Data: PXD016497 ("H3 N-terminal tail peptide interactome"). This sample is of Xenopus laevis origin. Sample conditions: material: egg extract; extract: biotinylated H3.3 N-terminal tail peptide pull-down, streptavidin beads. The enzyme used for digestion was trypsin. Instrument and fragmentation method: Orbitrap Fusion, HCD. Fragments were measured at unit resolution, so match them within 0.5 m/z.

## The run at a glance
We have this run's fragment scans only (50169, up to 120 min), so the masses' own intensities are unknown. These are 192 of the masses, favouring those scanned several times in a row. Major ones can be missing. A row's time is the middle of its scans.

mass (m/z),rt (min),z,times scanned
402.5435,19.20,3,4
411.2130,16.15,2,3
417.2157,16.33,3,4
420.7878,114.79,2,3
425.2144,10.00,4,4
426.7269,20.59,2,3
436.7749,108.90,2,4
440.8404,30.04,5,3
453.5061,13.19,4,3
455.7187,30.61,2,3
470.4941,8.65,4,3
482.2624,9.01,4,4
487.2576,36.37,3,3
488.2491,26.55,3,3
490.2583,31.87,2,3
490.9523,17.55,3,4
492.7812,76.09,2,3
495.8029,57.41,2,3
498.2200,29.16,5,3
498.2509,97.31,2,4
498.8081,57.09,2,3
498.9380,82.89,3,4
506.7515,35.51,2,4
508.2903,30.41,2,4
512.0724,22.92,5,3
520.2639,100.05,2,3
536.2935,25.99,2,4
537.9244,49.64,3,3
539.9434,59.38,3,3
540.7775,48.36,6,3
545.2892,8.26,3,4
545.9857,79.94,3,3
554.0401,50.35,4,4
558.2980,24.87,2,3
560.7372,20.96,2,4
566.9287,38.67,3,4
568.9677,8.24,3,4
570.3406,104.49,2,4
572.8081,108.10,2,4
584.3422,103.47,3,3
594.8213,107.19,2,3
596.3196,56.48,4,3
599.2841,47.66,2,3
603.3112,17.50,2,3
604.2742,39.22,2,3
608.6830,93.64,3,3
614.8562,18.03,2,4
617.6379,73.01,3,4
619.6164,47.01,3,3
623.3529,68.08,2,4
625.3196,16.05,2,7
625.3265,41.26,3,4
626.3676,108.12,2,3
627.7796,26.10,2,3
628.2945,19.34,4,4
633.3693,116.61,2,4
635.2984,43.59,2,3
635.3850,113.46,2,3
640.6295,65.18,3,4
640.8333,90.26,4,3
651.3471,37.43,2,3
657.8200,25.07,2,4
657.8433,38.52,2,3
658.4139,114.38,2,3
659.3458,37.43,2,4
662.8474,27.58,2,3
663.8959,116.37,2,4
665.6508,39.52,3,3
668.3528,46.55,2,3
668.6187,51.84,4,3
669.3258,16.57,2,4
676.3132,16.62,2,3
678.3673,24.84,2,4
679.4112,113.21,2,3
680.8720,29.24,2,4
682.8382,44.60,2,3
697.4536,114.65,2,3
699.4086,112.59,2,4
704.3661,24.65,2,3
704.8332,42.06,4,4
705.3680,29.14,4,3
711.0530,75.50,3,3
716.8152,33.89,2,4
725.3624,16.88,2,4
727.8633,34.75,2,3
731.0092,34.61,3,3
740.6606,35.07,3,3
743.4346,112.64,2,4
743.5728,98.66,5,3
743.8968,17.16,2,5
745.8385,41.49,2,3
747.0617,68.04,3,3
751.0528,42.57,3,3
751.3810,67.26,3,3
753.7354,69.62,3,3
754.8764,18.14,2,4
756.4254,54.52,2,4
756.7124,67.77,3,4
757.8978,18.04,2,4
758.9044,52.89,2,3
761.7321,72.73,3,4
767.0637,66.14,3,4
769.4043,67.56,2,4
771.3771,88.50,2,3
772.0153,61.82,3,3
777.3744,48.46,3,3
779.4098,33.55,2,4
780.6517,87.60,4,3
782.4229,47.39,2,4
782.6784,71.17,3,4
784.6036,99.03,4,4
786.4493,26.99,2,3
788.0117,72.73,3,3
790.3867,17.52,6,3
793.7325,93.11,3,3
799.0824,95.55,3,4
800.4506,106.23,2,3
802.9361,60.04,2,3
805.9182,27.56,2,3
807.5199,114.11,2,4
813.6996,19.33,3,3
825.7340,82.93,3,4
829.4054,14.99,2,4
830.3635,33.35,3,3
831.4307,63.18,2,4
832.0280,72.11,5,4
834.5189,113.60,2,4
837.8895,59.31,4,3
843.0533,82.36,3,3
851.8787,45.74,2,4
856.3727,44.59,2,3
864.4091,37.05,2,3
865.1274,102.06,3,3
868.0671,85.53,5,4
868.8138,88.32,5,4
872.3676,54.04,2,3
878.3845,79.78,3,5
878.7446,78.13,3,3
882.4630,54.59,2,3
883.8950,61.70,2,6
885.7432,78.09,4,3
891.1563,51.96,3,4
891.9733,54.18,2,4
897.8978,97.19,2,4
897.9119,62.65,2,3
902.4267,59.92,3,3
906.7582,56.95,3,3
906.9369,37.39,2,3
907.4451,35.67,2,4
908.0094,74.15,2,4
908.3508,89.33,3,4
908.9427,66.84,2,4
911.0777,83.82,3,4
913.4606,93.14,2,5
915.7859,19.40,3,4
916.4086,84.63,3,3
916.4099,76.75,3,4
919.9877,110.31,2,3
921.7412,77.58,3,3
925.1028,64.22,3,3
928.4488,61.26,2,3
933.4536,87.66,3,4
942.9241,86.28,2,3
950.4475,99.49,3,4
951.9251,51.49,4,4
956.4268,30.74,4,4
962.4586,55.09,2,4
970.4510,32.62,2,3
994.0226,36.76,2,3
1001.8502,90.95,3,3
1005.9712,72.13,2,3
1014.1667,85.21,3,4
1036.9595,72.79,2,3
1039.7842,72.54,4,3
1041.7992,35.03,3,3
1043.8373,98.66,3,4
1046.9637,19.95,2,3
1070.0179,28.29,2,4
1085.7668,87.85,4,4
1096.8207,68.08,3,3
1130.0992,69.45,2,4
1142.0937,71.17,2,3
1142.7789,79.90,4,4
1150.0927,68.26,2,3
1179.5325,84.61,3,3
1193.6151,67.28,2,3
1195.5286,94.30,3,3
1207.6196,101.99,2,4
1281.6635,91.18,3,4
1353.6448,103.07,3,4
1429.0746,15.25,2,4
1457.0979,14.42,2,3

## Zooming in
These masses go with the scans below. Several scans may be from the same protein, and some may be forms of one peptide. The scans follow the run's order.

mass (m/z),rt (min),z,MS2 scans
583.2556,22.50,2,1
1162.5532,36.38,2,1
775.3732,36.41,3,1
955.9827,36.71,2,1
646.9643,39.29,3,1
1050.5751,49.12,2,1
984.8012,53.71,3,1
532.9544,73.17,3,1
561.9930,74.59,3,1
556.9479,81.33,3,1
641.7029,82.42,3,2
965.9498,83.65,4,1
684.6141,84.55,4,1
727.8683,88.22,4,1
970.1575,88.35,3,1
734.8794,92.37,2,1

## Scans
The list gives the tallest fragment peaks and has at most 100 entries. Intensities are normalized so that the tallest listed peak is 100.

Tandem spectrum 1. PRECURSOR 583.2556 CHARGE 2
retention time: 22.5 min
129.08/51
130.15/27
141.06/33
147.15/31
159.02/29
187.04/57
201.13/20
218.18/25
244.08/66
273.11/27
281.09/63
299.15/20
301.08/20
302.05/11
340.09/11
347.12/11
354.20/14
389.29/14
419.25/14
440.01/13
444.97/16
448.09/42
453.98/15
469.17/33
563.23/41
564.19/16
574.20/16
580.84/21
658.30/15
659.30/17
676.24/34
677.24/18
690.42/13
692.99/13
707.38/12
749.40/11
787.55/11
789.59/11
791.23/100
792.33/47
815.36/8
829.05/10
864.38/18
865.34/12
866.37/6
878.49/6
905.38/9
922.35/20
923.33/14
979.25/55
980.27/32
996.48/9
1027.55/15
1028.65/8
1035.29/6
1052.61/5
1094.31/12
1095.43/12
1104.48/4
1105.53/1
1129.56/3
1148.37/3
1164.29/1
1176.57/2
Assigned peaks:
ion	m/z
y1-H2O	129.08
y1	147.15
a2	159.02
b2	187.04
y2-NH3	201.13
y2	218.18
b3	244.08
y3	347.12
y4	448.09
y5	563.23
y5 M+1	564.19
prec-H2O^2+	574.20
y6-H2O	658.30
y6-NH3	659.30
y6	676.24
y6 M+1	677.24
y7	791.23
y7 M+1	792.33
y8-NH3	905.38
y8	922.35
y8 M+1	923.33
y9	979.25
y9 M+1	980.27
y10	1094.31
Potential peptides: {"ADGMDIDTEAK": "99%"}

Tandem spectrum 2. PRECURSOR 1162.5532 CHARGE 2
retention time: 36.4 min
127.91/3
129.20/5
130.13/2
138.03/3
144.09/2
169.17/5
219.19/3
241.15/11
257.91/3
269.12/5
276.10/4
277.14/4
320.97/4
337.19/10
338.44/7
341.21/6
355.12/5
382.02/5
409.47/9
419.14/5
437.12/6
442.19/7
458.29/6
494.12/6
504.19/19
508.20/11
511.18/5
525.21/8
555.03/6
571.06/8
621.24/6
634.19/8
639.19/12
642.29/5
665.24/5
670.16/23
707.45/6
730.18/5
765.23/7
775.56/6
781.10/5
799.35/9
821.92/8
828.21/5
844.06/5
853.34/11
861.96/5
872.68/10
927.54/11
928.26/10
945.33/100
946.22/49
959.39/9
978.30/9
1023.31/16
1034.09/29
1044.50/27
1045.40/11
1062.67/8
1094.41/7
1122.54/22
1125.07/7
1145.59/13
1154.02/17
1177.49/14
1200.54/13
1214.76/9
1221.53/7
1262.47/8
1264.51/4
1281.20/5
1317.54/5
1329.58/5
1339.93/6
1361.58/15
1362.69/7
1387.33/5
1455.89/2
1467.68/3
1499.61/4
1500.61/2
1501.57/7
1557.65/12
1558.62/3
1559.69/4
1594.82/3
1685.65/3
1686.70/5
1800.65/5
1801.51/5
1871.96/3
Assigned peaks:
ion	m/z
b2-NH3	241.15
y2	276.10
b3-H2O	337.19
b3	355.12
b4-NH3	437.12
y4	504.19
b5-NH3	508.20
b5	525.21
b6-H2O	621.24
b6	639.19
y12^2+	665.24
y6-NH3	730.18
y8	945.33
y8 M+1	946.22
b11-NH3	978.30
y21^2+	1034.09
y9	1044.50
y9 M+1	1045.40
b14-H2O	1262.47
y12	1329.58
b15-H2O	1361.58
y15	1557.65
y15 M+1	1558.62
b17-H2O	1559.69
y17	1685.65
Potential peptides: {"QEPVANGAGNGDAVVPTNEEVEK": "99%"}

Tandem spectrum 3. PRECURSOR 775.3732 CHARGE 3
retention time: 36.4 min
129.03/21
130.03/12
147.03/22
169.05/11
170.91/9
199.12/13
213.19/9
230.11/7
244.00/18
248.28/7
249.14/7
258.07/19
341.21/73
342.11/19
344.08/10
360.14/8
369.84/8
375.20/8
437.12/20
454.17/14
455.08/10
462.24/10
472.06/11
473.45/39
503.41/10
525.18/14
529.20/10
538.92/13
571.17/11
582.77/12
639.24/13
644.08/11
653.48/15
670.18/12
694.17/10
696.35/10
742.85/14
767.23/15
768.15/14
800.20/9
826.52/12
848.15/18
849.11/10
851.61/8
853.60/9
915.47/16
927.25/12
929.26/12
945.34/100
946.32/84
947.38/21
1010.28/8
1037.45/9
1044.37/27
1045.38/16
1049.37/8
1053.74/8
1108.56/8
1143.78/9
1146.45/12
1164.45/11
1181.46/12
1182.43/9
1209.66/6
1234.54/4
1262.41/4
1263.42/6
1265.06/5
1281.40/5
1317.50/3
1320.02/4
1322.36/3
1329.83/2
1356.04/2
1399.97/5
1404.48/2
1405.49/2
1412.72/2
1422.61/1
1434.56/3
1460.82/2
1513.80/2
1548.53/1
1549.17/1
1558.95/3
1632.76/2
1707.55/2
Same neutral mass as scan 2, in a different charge state and at about the same time. Shared peaks include that scan's b5, b6, y8 and y9.
Assigned peaks:
ion	m/z
y1-H2O	129.03
y1	147.03
a2	230.11
b2	258.07
y3	375.20
b4-NH3	437.12
b4	454.17
y8^2+	473.45
b5	525.18
b6	639.24
y13^2+	694.17
b7	696.35
b8	767.23
y8	945.34
y9	1044.37
y9 M+1	1045.38
b13-NH3	1164.45
b13	1181.46
b13 M+1	1182.43
b14-H2O	1262.41
b14-NH3	1263.42
Potential peptides: {"QEPVANGAGNGDAVVPTNEEVEK": "99%"}

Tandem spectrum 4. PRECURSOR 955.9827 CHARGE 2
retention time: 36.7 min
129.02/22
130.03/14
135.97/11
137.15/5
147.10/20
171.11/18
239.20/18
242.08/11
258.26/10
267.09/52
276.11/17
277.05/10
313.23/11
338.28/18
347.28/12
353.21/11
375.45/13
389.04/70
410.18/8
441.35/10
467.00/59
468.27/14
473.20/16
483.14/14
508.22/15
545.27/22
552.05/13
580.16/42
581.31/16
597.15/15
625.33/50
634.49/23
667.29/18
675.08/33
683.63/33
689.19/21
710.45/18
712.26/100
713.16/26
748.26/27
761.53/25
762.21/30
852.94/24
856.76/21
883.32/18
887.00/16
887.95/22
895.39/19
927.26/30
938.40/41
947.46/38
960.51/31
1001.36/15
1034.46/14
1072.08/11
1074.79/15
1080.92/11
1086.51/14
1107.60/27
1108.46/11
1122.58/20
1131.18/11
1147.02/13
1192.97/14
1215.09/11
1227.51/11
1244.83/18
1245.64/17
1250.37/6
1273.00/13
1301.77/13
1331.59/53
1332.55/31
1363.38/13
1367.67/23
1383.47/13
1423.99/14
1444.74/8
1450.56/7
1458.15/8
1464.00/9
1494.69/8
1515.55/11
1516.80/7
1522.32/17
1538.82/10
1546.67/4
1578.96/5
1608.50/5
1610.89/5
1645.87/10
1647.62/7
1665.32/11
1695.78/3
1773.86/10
Assigned peaks:
ion	m/z
y1-H2O	129.02
y1	147.10
b2	267.09
y2	276.11
y3	389.04
b4	467.00
y5	545.27
b5	580.16
b5 M+1	581.31
b6	667.29
b12^2+	683.63
b13^2+	712.26
y9	960.51
b9-H2O	1034.46
y10	1107.60
y10 M+1	1108.46
b11-NH3	1250.37
y12	1331.59
y12 M+1	1332.55
y13	1444.74
a14	1494.69
y16	1773.86
Potential peptides: {"HEEAISHFTQSVGVIEK": "99%"}

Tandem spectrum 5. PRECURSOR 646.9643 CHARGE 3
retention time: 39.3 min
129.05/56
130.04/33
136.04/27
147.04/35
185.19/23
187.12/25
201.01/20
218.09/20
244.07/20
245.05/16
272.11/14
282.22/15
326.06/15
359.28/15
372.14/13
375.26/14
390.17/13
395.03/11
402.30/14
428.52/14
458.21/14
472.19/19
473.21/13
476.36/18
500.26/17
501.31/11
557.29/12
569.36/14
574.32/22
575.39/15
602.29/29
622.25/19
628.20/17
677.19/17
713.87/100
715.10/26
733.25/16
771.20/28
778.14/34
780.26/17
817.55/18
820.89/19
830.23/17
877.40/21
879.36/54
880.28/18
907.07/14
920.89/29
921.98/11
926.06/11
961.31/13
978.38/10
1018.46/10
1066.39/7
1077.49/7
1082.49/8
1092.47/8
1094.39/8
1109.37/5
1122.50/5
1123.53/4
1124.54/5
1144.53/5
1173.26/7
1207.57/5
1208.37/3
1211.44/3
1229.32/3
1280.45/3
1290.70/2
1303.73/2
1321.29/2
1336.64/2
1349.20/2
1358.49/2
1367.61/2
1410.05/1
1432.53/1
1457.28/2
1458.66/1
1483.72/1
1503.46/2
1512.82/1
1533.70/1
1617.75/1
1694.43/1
Assigned peaks:
ion	m/z
y1-H2O	129.05
y1	147.04
a2 or y2-NH3	201.01
y2	218.09
y4-H2O	372.14
y4	390.17
b4	472.19
y6-NH3	557.29
y6	574.32
y7	677.19
y8	778.14
b7	830.23
y9	879.36
y9 M+1	880.28
b8	961.31
y10	978.38
y11-NH3	1092.47
y11	1109.37
b10-NH3	1144.53
Potential peptides: {"EVKDDDQMVTTCIAGDAK": "99%"}

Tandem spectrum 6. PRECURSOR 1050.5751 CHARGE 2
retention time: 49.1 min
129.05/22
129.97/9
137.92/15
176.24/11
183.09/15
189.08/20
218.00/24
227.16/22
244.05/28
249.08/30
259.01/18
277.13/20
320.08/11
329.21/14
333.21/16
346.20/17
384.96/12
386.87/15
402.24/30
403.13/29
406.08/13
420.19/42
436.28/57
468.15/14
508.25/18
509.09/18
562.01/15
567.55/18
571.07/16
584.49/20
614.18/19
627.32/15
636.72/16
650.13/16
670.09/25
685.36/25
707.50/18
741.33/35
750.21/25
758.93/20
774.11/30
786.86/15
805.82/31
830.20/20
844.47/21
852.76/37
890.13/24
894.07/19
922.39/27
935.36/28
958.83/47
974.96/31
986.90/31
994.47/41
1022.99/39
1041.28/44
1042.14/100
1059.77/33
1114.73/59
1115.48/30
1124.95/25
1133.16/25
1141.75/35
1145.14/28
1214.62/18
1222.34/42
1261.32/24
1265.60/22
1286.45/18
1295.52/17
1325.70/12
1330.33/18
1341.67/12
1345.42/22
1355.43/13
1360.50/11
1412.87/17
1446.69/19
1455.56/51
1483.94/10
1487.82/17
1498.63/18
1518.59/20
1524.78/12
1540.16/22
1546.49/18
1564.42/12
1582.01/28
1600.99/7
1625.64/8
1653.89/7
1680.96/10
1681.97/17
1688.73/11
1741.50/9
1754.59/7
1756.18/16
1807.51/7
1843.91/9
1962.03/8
Assigned peaks:
ion	m/z
y3	346.20
b3-H2O	402.24
b3	420.19
y10	958.83
y19^2+ or b8	986.90
prec-H2O^2+	1041.28
y12	1114.73
y14	1341.67
b13	1412.87
y17	1680.96
y18	1843.91
Potential peptides: {"QKYPELQVVGGNVVTAAQAK": "90%"}

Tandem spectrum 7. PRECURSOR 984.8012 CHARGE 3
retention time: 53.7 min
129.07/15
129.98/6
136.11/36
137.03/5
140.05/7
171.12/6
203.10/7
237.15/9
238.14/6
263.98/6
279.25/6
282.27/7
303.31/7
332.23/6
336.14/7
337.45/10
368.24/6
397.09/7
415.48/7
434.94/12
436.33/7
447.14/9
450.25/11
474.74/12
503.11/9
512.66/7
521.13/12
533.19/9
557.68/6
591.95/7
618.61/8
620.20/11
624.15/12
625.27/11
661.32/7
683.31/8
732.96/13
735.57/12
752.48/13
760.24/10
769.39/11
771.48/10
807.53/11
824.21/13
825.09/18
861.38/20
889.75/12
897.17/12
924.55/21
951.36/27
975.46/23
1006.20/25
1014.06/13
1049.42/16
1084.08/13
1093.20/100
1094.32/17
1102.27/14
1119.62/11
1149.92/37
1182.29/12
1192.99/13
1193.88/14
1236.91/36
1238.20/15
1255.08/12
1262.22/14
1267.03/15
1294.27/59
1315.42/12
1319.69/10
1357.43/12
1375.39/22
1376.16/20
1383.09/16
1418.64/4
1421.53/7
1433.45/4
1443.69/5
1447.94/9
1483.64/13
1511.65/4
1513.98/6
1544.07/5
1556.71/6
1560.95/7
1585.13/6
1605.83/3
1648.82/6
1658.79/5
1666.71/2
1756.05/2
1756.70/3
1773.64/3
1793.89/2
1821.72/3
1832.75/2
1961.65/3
Assigned peaks:
ion	m/z
imm. Y	136.11
b2	203.10
y2	303.31
y5^2+	368.24
y8^2+	533.19
y5	735.57
y13^2+	824.21
y15^2+	924.55
y7 or y24^3+	951.36
y16^2+	1006.20
y17^2+	1049.42
y18-H2O^2+	1084.08
y18^2+	1093.20
y19^2+	1149.92
y20^2+	1192.99
y21^2+	1236.91
y22^2+	1294.27
Potential peptides: {"TTYDSSLSSYTVPLEKDNTDEFRQR": "99%"}

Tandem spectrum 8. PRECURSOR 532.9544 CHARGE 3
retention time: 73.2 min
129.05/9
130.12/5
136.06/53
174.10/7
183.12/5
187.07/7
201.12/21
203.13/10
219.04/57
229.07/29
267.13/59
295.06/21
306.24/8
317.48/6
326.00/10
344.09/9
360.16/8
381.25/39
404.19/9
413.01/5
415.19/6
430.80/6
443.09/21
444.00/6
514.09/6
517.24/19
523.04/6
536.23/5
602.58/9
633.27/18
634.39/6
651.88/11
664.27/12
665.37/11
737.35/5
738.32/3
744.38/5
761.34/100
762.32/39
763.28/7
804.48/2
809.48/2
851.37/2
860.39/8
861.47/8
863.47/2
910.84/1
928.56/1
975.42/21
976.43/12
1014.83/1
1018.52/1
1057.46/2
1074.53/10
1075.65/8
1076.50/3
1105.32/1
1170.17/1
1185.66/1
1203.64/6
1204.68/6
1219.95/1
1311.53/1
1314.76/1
Assigned peaks:
ion	m/z
y1-H2O	129.05
imm. Y	136.06
y3^2+	203.13
a2	267.13
b2	295.06
y8^3+	326.00
b6-H2O^2+	360.16
y6^2+	381.25
y3	404.19
y7^2+	430.80
y4	517.24
b4	523.04
y10^2+	602.58
y11^2+	651.88
y5	664.27
b6	737.35
y6-NH3	744.38
y6	761.34
y6 M+1	762.32
y7	860.39
y8	975.42
y8 M+1	976.43
y9-NH3	1057.46
y9	1074.53
y9 M+1	1075.65
y10	1203.64
Potential peptides: {"YMVEVDVPFLTRK": "99%"}

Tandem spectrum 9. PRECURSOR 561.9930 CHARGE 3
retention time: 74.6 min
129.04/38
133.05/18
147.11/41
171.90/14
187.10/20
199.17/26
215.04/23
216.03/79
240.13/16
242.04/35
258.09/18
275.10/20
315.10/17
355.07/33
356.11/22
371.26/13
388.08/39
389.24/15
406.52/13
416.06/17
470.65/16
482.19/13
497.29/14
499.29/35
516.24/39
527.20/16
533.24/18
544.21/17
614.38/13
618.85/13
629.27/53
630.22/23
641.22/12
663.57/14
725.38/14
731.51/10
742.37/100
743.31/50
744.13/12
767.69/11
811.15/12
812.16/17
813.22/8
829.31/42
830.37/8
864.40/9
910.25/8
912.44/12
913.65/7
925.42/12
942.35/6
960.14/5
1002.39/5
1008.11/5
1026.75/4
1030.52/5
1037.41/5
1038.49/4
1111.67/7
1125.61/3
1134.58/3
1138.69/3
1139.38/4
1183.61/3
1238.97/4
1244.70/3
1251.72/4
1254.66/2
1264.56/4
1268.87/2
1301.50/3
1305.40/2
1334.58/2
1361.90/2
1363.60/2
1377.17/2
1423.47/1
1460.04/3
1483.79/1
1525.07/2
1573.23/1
Assigned peaks:
ion	m/z
y1-H2O	129.04
y1	147.11
b2	216.03
y2-NH3	258.09
y2	275.10
b3	315.10
y3	388.08
y3 M+1	389.24
b4	416.06
y4	516.24
y5	629.27
y5 M+1	630.22
b6-NH3	641.22
y6-NH3	725.38
y6	742.37
y6 M+1	743.31
b8	829.31
b8 M+1	830.37
y8	912.44
b9-NH3	925.42
b9	942.35
y9	1026.75
b10-H2O	1037.41
y11-NH3	1251.72
Potential peptides: {"TNVTLENGILIQLQK": "99%"}

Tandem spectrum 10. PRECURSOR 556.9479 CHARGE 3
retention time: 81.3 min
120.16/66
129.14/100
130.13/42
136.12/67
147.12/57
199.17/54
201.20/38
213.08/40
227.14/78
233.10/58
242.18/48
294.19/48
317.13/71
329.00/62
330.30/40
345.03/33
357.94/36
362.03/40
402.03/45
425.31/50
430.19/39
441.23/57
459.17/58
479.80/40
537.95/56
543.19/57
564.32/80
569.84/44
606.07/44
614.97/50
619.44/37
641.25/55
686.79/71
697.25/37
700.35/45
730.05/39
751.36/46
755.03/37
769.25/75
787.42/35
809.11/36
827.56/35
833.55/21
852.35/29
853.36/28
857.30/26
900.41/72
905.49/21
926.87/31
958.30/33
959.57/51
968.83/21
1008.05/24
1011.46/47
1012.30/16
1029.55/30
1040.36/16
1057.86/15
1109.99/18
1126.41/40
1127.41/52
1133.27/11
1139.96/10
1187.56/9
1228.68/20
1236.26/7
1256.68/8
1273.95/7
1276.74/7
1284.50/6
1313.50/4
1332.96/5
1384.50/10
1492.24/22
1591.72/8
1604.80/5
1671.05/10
Assigned peaks:
ion	m/z
imm. F	120.16
y1-H2O	129.14
y1	147.12
y2	294.19
b3	317.13
b4	430.19
y3	441.23
b5	543.19
b11^2+	614.97
y5	641.25
y6 or b7	769.25
y7 or b8	900.41
y8	1029.55
y9	1126.41
b11	1228.68
Potential peptides: {"TSQIIPEMQEAFFK": "99%"}

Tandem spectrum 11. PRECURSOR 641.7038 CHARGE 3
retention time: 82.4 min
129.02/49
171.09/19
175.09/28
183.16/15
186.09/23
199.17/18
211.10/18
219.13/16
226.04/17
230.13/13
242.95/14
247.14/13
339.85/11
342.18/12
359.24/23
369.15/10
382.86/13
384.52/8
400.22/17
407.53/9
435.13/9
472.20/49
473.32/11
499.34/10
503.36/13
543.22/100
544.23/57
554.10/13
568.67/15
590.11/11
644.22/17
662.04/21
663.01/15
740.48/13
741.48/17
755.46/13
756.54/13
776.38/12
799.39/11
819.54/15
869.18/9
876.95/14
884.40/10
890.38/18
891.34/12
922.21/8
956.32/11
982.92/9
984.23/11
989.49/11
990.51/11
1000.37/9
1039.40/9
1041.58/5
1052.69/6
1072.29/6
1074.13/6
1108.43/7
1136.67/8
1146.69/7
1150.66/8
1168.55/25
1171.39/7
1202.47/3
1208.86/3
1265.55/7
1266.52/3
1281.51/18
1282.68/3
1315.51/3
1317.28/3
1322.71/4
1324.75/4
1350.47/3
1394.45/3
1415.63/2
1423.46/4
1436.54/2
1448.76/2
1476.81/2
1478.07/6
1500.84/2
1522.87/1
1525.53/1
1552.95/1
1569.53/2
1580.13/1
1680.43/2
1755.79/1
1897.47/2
Assigned peaks:
ion	m/z
y1	175.09
b2	186.09
y3-NH3	342.18
y3	359.24
y4	472.20
y4 M+1	473.32
y5	543.22
y7	755.46
b8-H2O	819.54
y8	884.40
b10	1039.40
b11	1168.55
b12	1281.51
b12 M+1	1282.68
y12	1315.51
Potential peptides: {"GKLPIVNDSDELVAIIAR": "99%"}

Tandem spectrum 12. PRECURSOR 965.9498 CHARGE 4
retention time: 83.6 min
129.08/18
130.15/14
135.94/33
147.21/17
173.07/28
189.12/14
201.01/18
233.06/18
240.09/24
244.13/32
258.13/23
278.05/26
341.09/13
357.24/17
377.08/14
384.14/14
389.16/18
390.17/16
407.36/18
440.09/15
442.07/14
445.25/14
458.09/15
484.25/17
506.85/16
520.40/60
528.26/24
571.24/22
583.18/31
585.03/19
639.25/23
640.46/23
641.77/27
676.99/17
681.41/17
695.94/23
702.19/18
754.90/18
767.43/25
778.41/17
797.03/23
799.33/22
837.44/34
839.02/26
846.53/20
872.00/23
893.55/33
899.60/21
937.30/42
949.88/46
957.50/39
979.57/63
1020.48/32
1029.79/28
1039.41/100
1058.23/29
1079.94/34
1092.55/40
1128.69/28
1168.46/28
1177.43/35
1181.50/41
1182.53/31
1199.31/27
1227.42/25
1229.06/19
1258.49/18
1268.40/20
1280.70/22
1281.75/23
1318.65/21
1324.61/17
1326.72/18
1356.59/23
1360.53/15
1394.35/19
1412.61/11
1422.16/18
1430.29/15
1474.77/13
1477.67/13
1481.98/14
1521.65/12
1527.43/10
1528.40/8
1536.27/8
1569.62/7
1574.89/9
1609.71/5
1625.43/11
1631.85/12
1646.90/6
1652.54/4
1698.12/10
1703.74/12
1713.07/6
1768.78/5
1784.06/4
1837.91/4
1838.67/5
Assigned peaks:
ion	m/z
y2-H2O	173.07
b2-H2O	240.09
b2	258.13
y3	278.05
y4-H2O	389.16
y4	407.36
b6	639.25
b8	767.43
y19^2+	1020.48
y10	1039.41
b12-H2O	1092.55
b13	1181.50
b13 M+1	1182.53
b14	1280.70
y24-H2O^2+	1281.75
y34^2+	1703.74
Potential peptides: {"QEPVANGAGNGDAVVPTNEEVEKAEEVSMETATVESTA via the M+1 peak": "85%"}

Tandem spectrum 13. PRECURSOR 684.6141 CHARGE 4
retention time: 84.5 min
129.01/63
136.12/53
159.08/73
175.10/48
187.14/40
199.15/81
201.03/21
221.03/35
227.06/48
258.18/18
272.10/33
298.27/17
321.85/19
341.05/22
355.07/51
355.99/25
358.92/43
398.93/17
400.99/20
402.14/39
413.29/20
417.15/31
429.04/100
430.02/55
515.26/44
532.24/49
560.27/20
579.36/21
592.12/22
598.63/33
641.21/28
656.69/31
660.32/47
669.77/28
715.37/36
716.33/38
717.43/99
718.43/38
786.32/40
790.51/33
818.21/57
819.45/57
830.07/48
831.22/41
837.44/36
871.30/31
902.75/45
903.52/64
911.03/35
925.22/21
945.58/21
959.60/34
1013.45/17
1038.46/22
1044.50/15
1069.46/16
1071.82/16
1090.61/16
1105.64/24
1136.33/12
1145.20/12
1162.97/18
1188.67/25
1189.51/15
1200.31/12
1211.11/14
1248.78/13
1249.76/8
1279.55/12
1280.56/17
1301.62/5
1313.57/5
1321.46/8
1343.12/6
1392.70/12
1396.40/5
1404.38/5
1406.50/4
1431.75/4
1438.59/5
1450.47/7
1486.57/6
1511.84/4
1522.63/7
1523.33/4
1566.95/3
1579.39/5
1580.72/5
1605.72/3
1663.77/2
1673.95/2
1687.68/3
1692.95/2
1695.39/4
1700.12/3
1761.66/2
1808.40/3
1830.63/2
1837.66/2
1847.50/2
Assigned peaks:
ion	m/z
imm. W	159.08
y1	175.10
a2	199.15
b2	227.06
b3	413.29
y3	417.15
y4	532.24
b5	641.21
y5	660.32
y6	717.43
y6 M+1	718.43
y7	818.21
b14-H2O^2+	830.07
y22^3+	837.44
b16^2+	902.75
b17^2+	959.60
b19^2+	1038.46
y20^2+	1105.64
y11	1188.67
y11 M+1	1189.51
b11-H2O	1279.55
y12	1301.62
y13	1438.59
Potential peptides: {"ILWIDEKNLTAHIEAGITGQDLER": "99%"}

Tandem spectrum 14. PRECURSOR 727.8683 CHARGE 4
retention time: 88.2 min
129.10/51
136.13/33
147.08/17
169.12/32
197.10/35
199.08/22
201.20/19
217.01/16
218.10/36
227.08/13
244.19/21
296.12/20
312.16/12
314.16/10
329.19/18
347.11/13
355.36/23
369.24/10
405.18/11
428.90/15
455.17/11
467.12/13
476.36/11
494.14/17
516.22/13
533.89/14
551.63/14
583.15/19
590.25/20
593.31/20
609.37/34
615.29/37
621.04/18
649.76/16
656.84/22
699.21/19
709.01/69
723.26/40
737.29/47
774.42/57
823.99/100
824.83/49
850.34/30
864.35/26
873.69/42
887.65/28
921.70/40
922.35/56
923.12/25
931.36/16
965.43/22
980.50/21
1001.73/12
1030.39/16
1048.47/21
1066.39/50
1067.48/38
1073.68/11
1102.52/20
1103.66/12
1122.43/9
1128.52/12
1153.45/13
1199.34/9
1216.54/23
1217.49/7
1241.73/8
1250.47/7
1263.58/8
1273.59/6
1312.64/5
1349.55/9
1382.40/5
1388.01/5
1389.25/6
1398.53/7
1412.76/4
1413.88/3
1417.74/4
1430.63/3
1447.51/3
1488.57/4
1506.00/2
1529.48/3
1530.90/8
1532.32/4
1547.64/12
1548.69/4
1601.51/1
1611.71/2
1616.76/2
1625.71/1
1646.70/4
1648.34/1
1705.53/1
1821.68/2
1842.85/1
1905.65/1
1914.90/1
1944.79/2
Assigned peaks:
ion	m/z
y1-H2O	129.10
y1	147.08
y2	218.10
b5^2+	296.12
y3-H2O	329.19
y3	347.11
b6^2+	369.24
b3	405.18
b8^2+	476.36
y4	494.14
b4-NH3	516.22
b9^2+	533.89
y10^2+	551.63
b5	590.25
y5	593.31
y17^3+	615.29
y13^2+	709.01
prec-H2O^4+	723.26
b6	737.29
y14^2+	774.42
y15^2+	823.99
b7	850.34
y8	864.35
y16^2+	873.69
y17^2+	922.35
y9	965.43
y19^2+	1030.39
b9-H2O	1048.47
b9	1066.39
b9 M+1	1067.48
y10	1102.52
y10 M+1	1103.66
y11	1216.54
y11 M+1	1217.49
y12-NH3	1312.64
y13-H2O	1398.53
y14	1547.64
y14 M+1	1548.69
y15	1646.70
y17	1842.85
Potential peptides: {"KFEQGFITDPVVMSLNHTVGDVFEAK": "99%"}

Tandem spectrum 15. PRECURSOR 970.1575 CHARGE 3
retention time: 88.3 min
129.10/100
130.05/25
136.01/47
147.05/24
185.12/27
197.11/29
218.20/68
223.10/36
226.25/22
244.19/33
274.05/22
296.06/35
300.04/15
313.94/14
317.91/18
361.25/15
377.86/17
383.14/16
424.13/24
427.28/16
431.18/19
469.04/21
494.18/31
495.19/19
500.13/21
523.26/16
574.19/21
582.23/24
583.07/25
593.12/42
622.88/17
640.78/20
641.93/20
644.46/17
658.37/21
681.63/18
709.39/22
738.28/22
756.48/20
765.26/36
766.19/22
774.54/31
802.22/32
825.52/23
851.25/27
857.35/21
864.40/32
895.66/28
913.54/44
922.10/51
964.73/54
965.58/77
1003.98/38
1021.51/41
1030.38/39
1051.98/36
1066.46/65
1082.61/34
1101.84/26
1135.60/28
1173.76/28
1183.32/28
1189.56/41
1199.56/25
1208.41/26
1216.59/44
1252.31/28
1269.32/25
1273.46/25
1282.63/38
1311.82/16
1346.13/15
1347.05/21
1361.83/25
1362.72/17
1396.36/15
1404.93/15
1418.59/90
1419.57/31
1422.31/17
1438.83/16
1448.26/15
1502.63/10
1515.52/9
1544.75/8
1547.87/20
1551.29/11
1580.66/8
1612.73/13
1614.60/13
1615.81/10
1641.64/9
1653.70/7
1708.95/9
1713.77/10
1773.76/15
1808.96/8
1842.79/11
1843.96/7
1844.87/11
The same neutral mass as scan 14, in a different charge state and at about the same time. Recurring here: scan 14's y8, y9, y11, y14, y14^2+, y17, y17^2+ and y19^2+.
Assigned peaks:
ion	m/z
y1-H2O	129.10
y1	147.05
y2	218.20
b5^2+	296.06
y7^2+	383.14
y4	494.18
b10^2+	582.23
y5	593.12
y7	765.26
y7 M+1	766.19
y14^2+	774.54
y8	864.40
y17^2+	922.10
y9	965.58
y19^2+	1030.38
b9	1066.46
b22^2+	1208.41
y11	1216.59
b24^2+	1346.13
b12	1361.83
b12 M+1	1362.72
y14	1547.87
y17	1842.79
y17 M+1	1843.96
Potential peptides: {"KFEQGFITDPVVMSLNHTVGDVFEAK": "99%"}

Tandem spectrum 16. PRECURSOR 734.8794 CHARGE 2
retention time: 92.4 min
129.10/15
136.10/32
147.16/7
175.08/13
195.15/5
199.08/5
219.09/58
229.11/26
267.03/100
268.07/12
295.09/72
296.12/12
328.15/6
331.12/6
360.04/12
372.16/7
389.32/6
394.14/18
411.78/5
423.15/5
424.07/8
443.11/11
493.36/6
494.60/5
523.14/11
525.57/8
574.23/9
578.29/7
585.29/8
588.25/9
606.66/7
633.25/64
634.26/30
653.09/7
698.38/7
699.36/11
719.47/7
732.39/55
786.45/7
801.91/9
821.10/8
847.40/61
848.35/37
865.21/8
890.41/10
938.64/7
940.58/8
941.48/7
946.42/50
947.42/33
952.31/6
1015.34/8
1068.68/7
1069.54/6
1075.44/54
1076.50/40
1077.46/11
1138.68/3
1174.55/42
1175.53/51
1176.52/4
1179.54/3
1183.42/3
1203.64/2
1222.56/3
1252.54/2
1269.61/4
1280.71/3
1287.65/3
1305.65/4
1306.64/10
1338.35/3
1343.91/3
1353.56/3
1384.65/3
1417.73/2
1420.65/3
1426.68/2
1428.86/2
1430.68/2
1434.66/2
Relative to scan 8, this peptide measures about 128.10 Da lighter. Shared peaks include scan 8's b2 and b4. Moved by the same mass: scan 8's y4 to 389.32 (y3 here), y6 to 633.25 (y5 here), y7 to 732.39 (y6 here), y8 to 847.40 (y7 here), y9 to 946.42 (y8 here).
Assigned peaks:
ion	m/z
y1	175.08
a2	267.03
b2	295.09
y3-NH3	372.16
y3	389.32
b3	394.14
b4	523.14
y10^2+	588.25
y5	633.25
y5 M+1	634.26
y6	732.39
y7	847.40
y7 M+1	848.35
y8	946.42
y8 M+1	947.42
y9	1075.44
y9 M+1	1076.50
y10	1174.55
b10-H2O	1175.53
y11-H2O	1287.65
y11	1305.65
Potential peptides: {"YMVEVDVPFLTR": "99%"}

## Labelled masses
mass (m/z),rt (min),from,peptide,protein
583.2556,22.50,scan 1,ADGMDIDTEAK,Nuclear autoantigenic sperm protein (A0A974D3F5)
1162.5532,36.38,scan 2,QEPVANGAGNGDAVVPTNEEVEK,Nuclear autoantigenic sperm protein (A0A974D3F5)
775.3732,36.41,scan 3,QEPVANGAGNGDAVVPTNEEVEK,Nuclear autoantigenic sperm protein (A0A974D3F5)
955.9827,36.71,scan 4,HEEAISHFTQSVGVIEK,Nuclear autoantigenic sperm protein (A0A974D3F5)
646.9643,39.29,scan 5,EVKDDDQMVTTCIAGDAK,MGC82636 protein (Q6GPT0)
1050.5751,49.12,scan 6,QKYPELQVVGGNVVTAAQAK,impdh1.L
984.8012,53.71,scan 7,TTYDSSLSSYTVPLEKDNTDEFRQR,atxn2l.L
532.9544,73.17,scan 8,YMVEVDVPFLTRK,MGC82636 protein (Q6GPT0)
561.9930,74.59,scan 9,TNVTLENGILIQLQK,MGC82636 protein (Q6GPT0)
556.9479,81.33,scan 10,TSQIIPEMQEAFFK,mcm4-b
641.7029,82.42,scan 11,GKLPIVNDSDELVAIIAR,impdh1.L
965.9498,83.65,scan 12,QEPVANGAGNGDAVVPTNEEVEKAEEVSMETATVESTA via the M+1 peak,Nuclear autoantigenic sperm protein (A0A974D3F5)
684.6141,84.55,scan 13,ILWIDEKNLTAHIEAGITGQDLER,agps.L
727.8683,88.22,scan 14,KFEQGFITDPVVMSLNHTVGDVFEAK,impdh1.L
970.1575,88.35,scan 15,KFEQGFITDPVVMSLNHTVGDVFEAK,impdh1.L
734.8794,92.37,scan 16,YMVEVDVPFLTR,MGC82636 protein (Q6GPT0)

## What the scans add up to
- Scans 1, 2, 3, 4 and 12: 4 peptides of Nuclear autoantigenic sperm protein (XELAEV_18023070mg, A0A974D3F5). These scans cover residues 29-39, 422-438 and 554-591 of its 591 residues.
- Scans 5, 8, 9 and 16: 4 peptides of MGC82636 protein (MGC82636, Q6GPT0). These scans cover residues 21-33, 84-98 and 109-126 of its 135 residues.
- Scans 6, 11, 14 and 15: 3 peptides of Inosine-5'-monophosphate dehydrogenase (impdh1.L, A0A8J1MIL3). These scans cover residues 205-230, 303-320 and 388-407 of its 641 residues.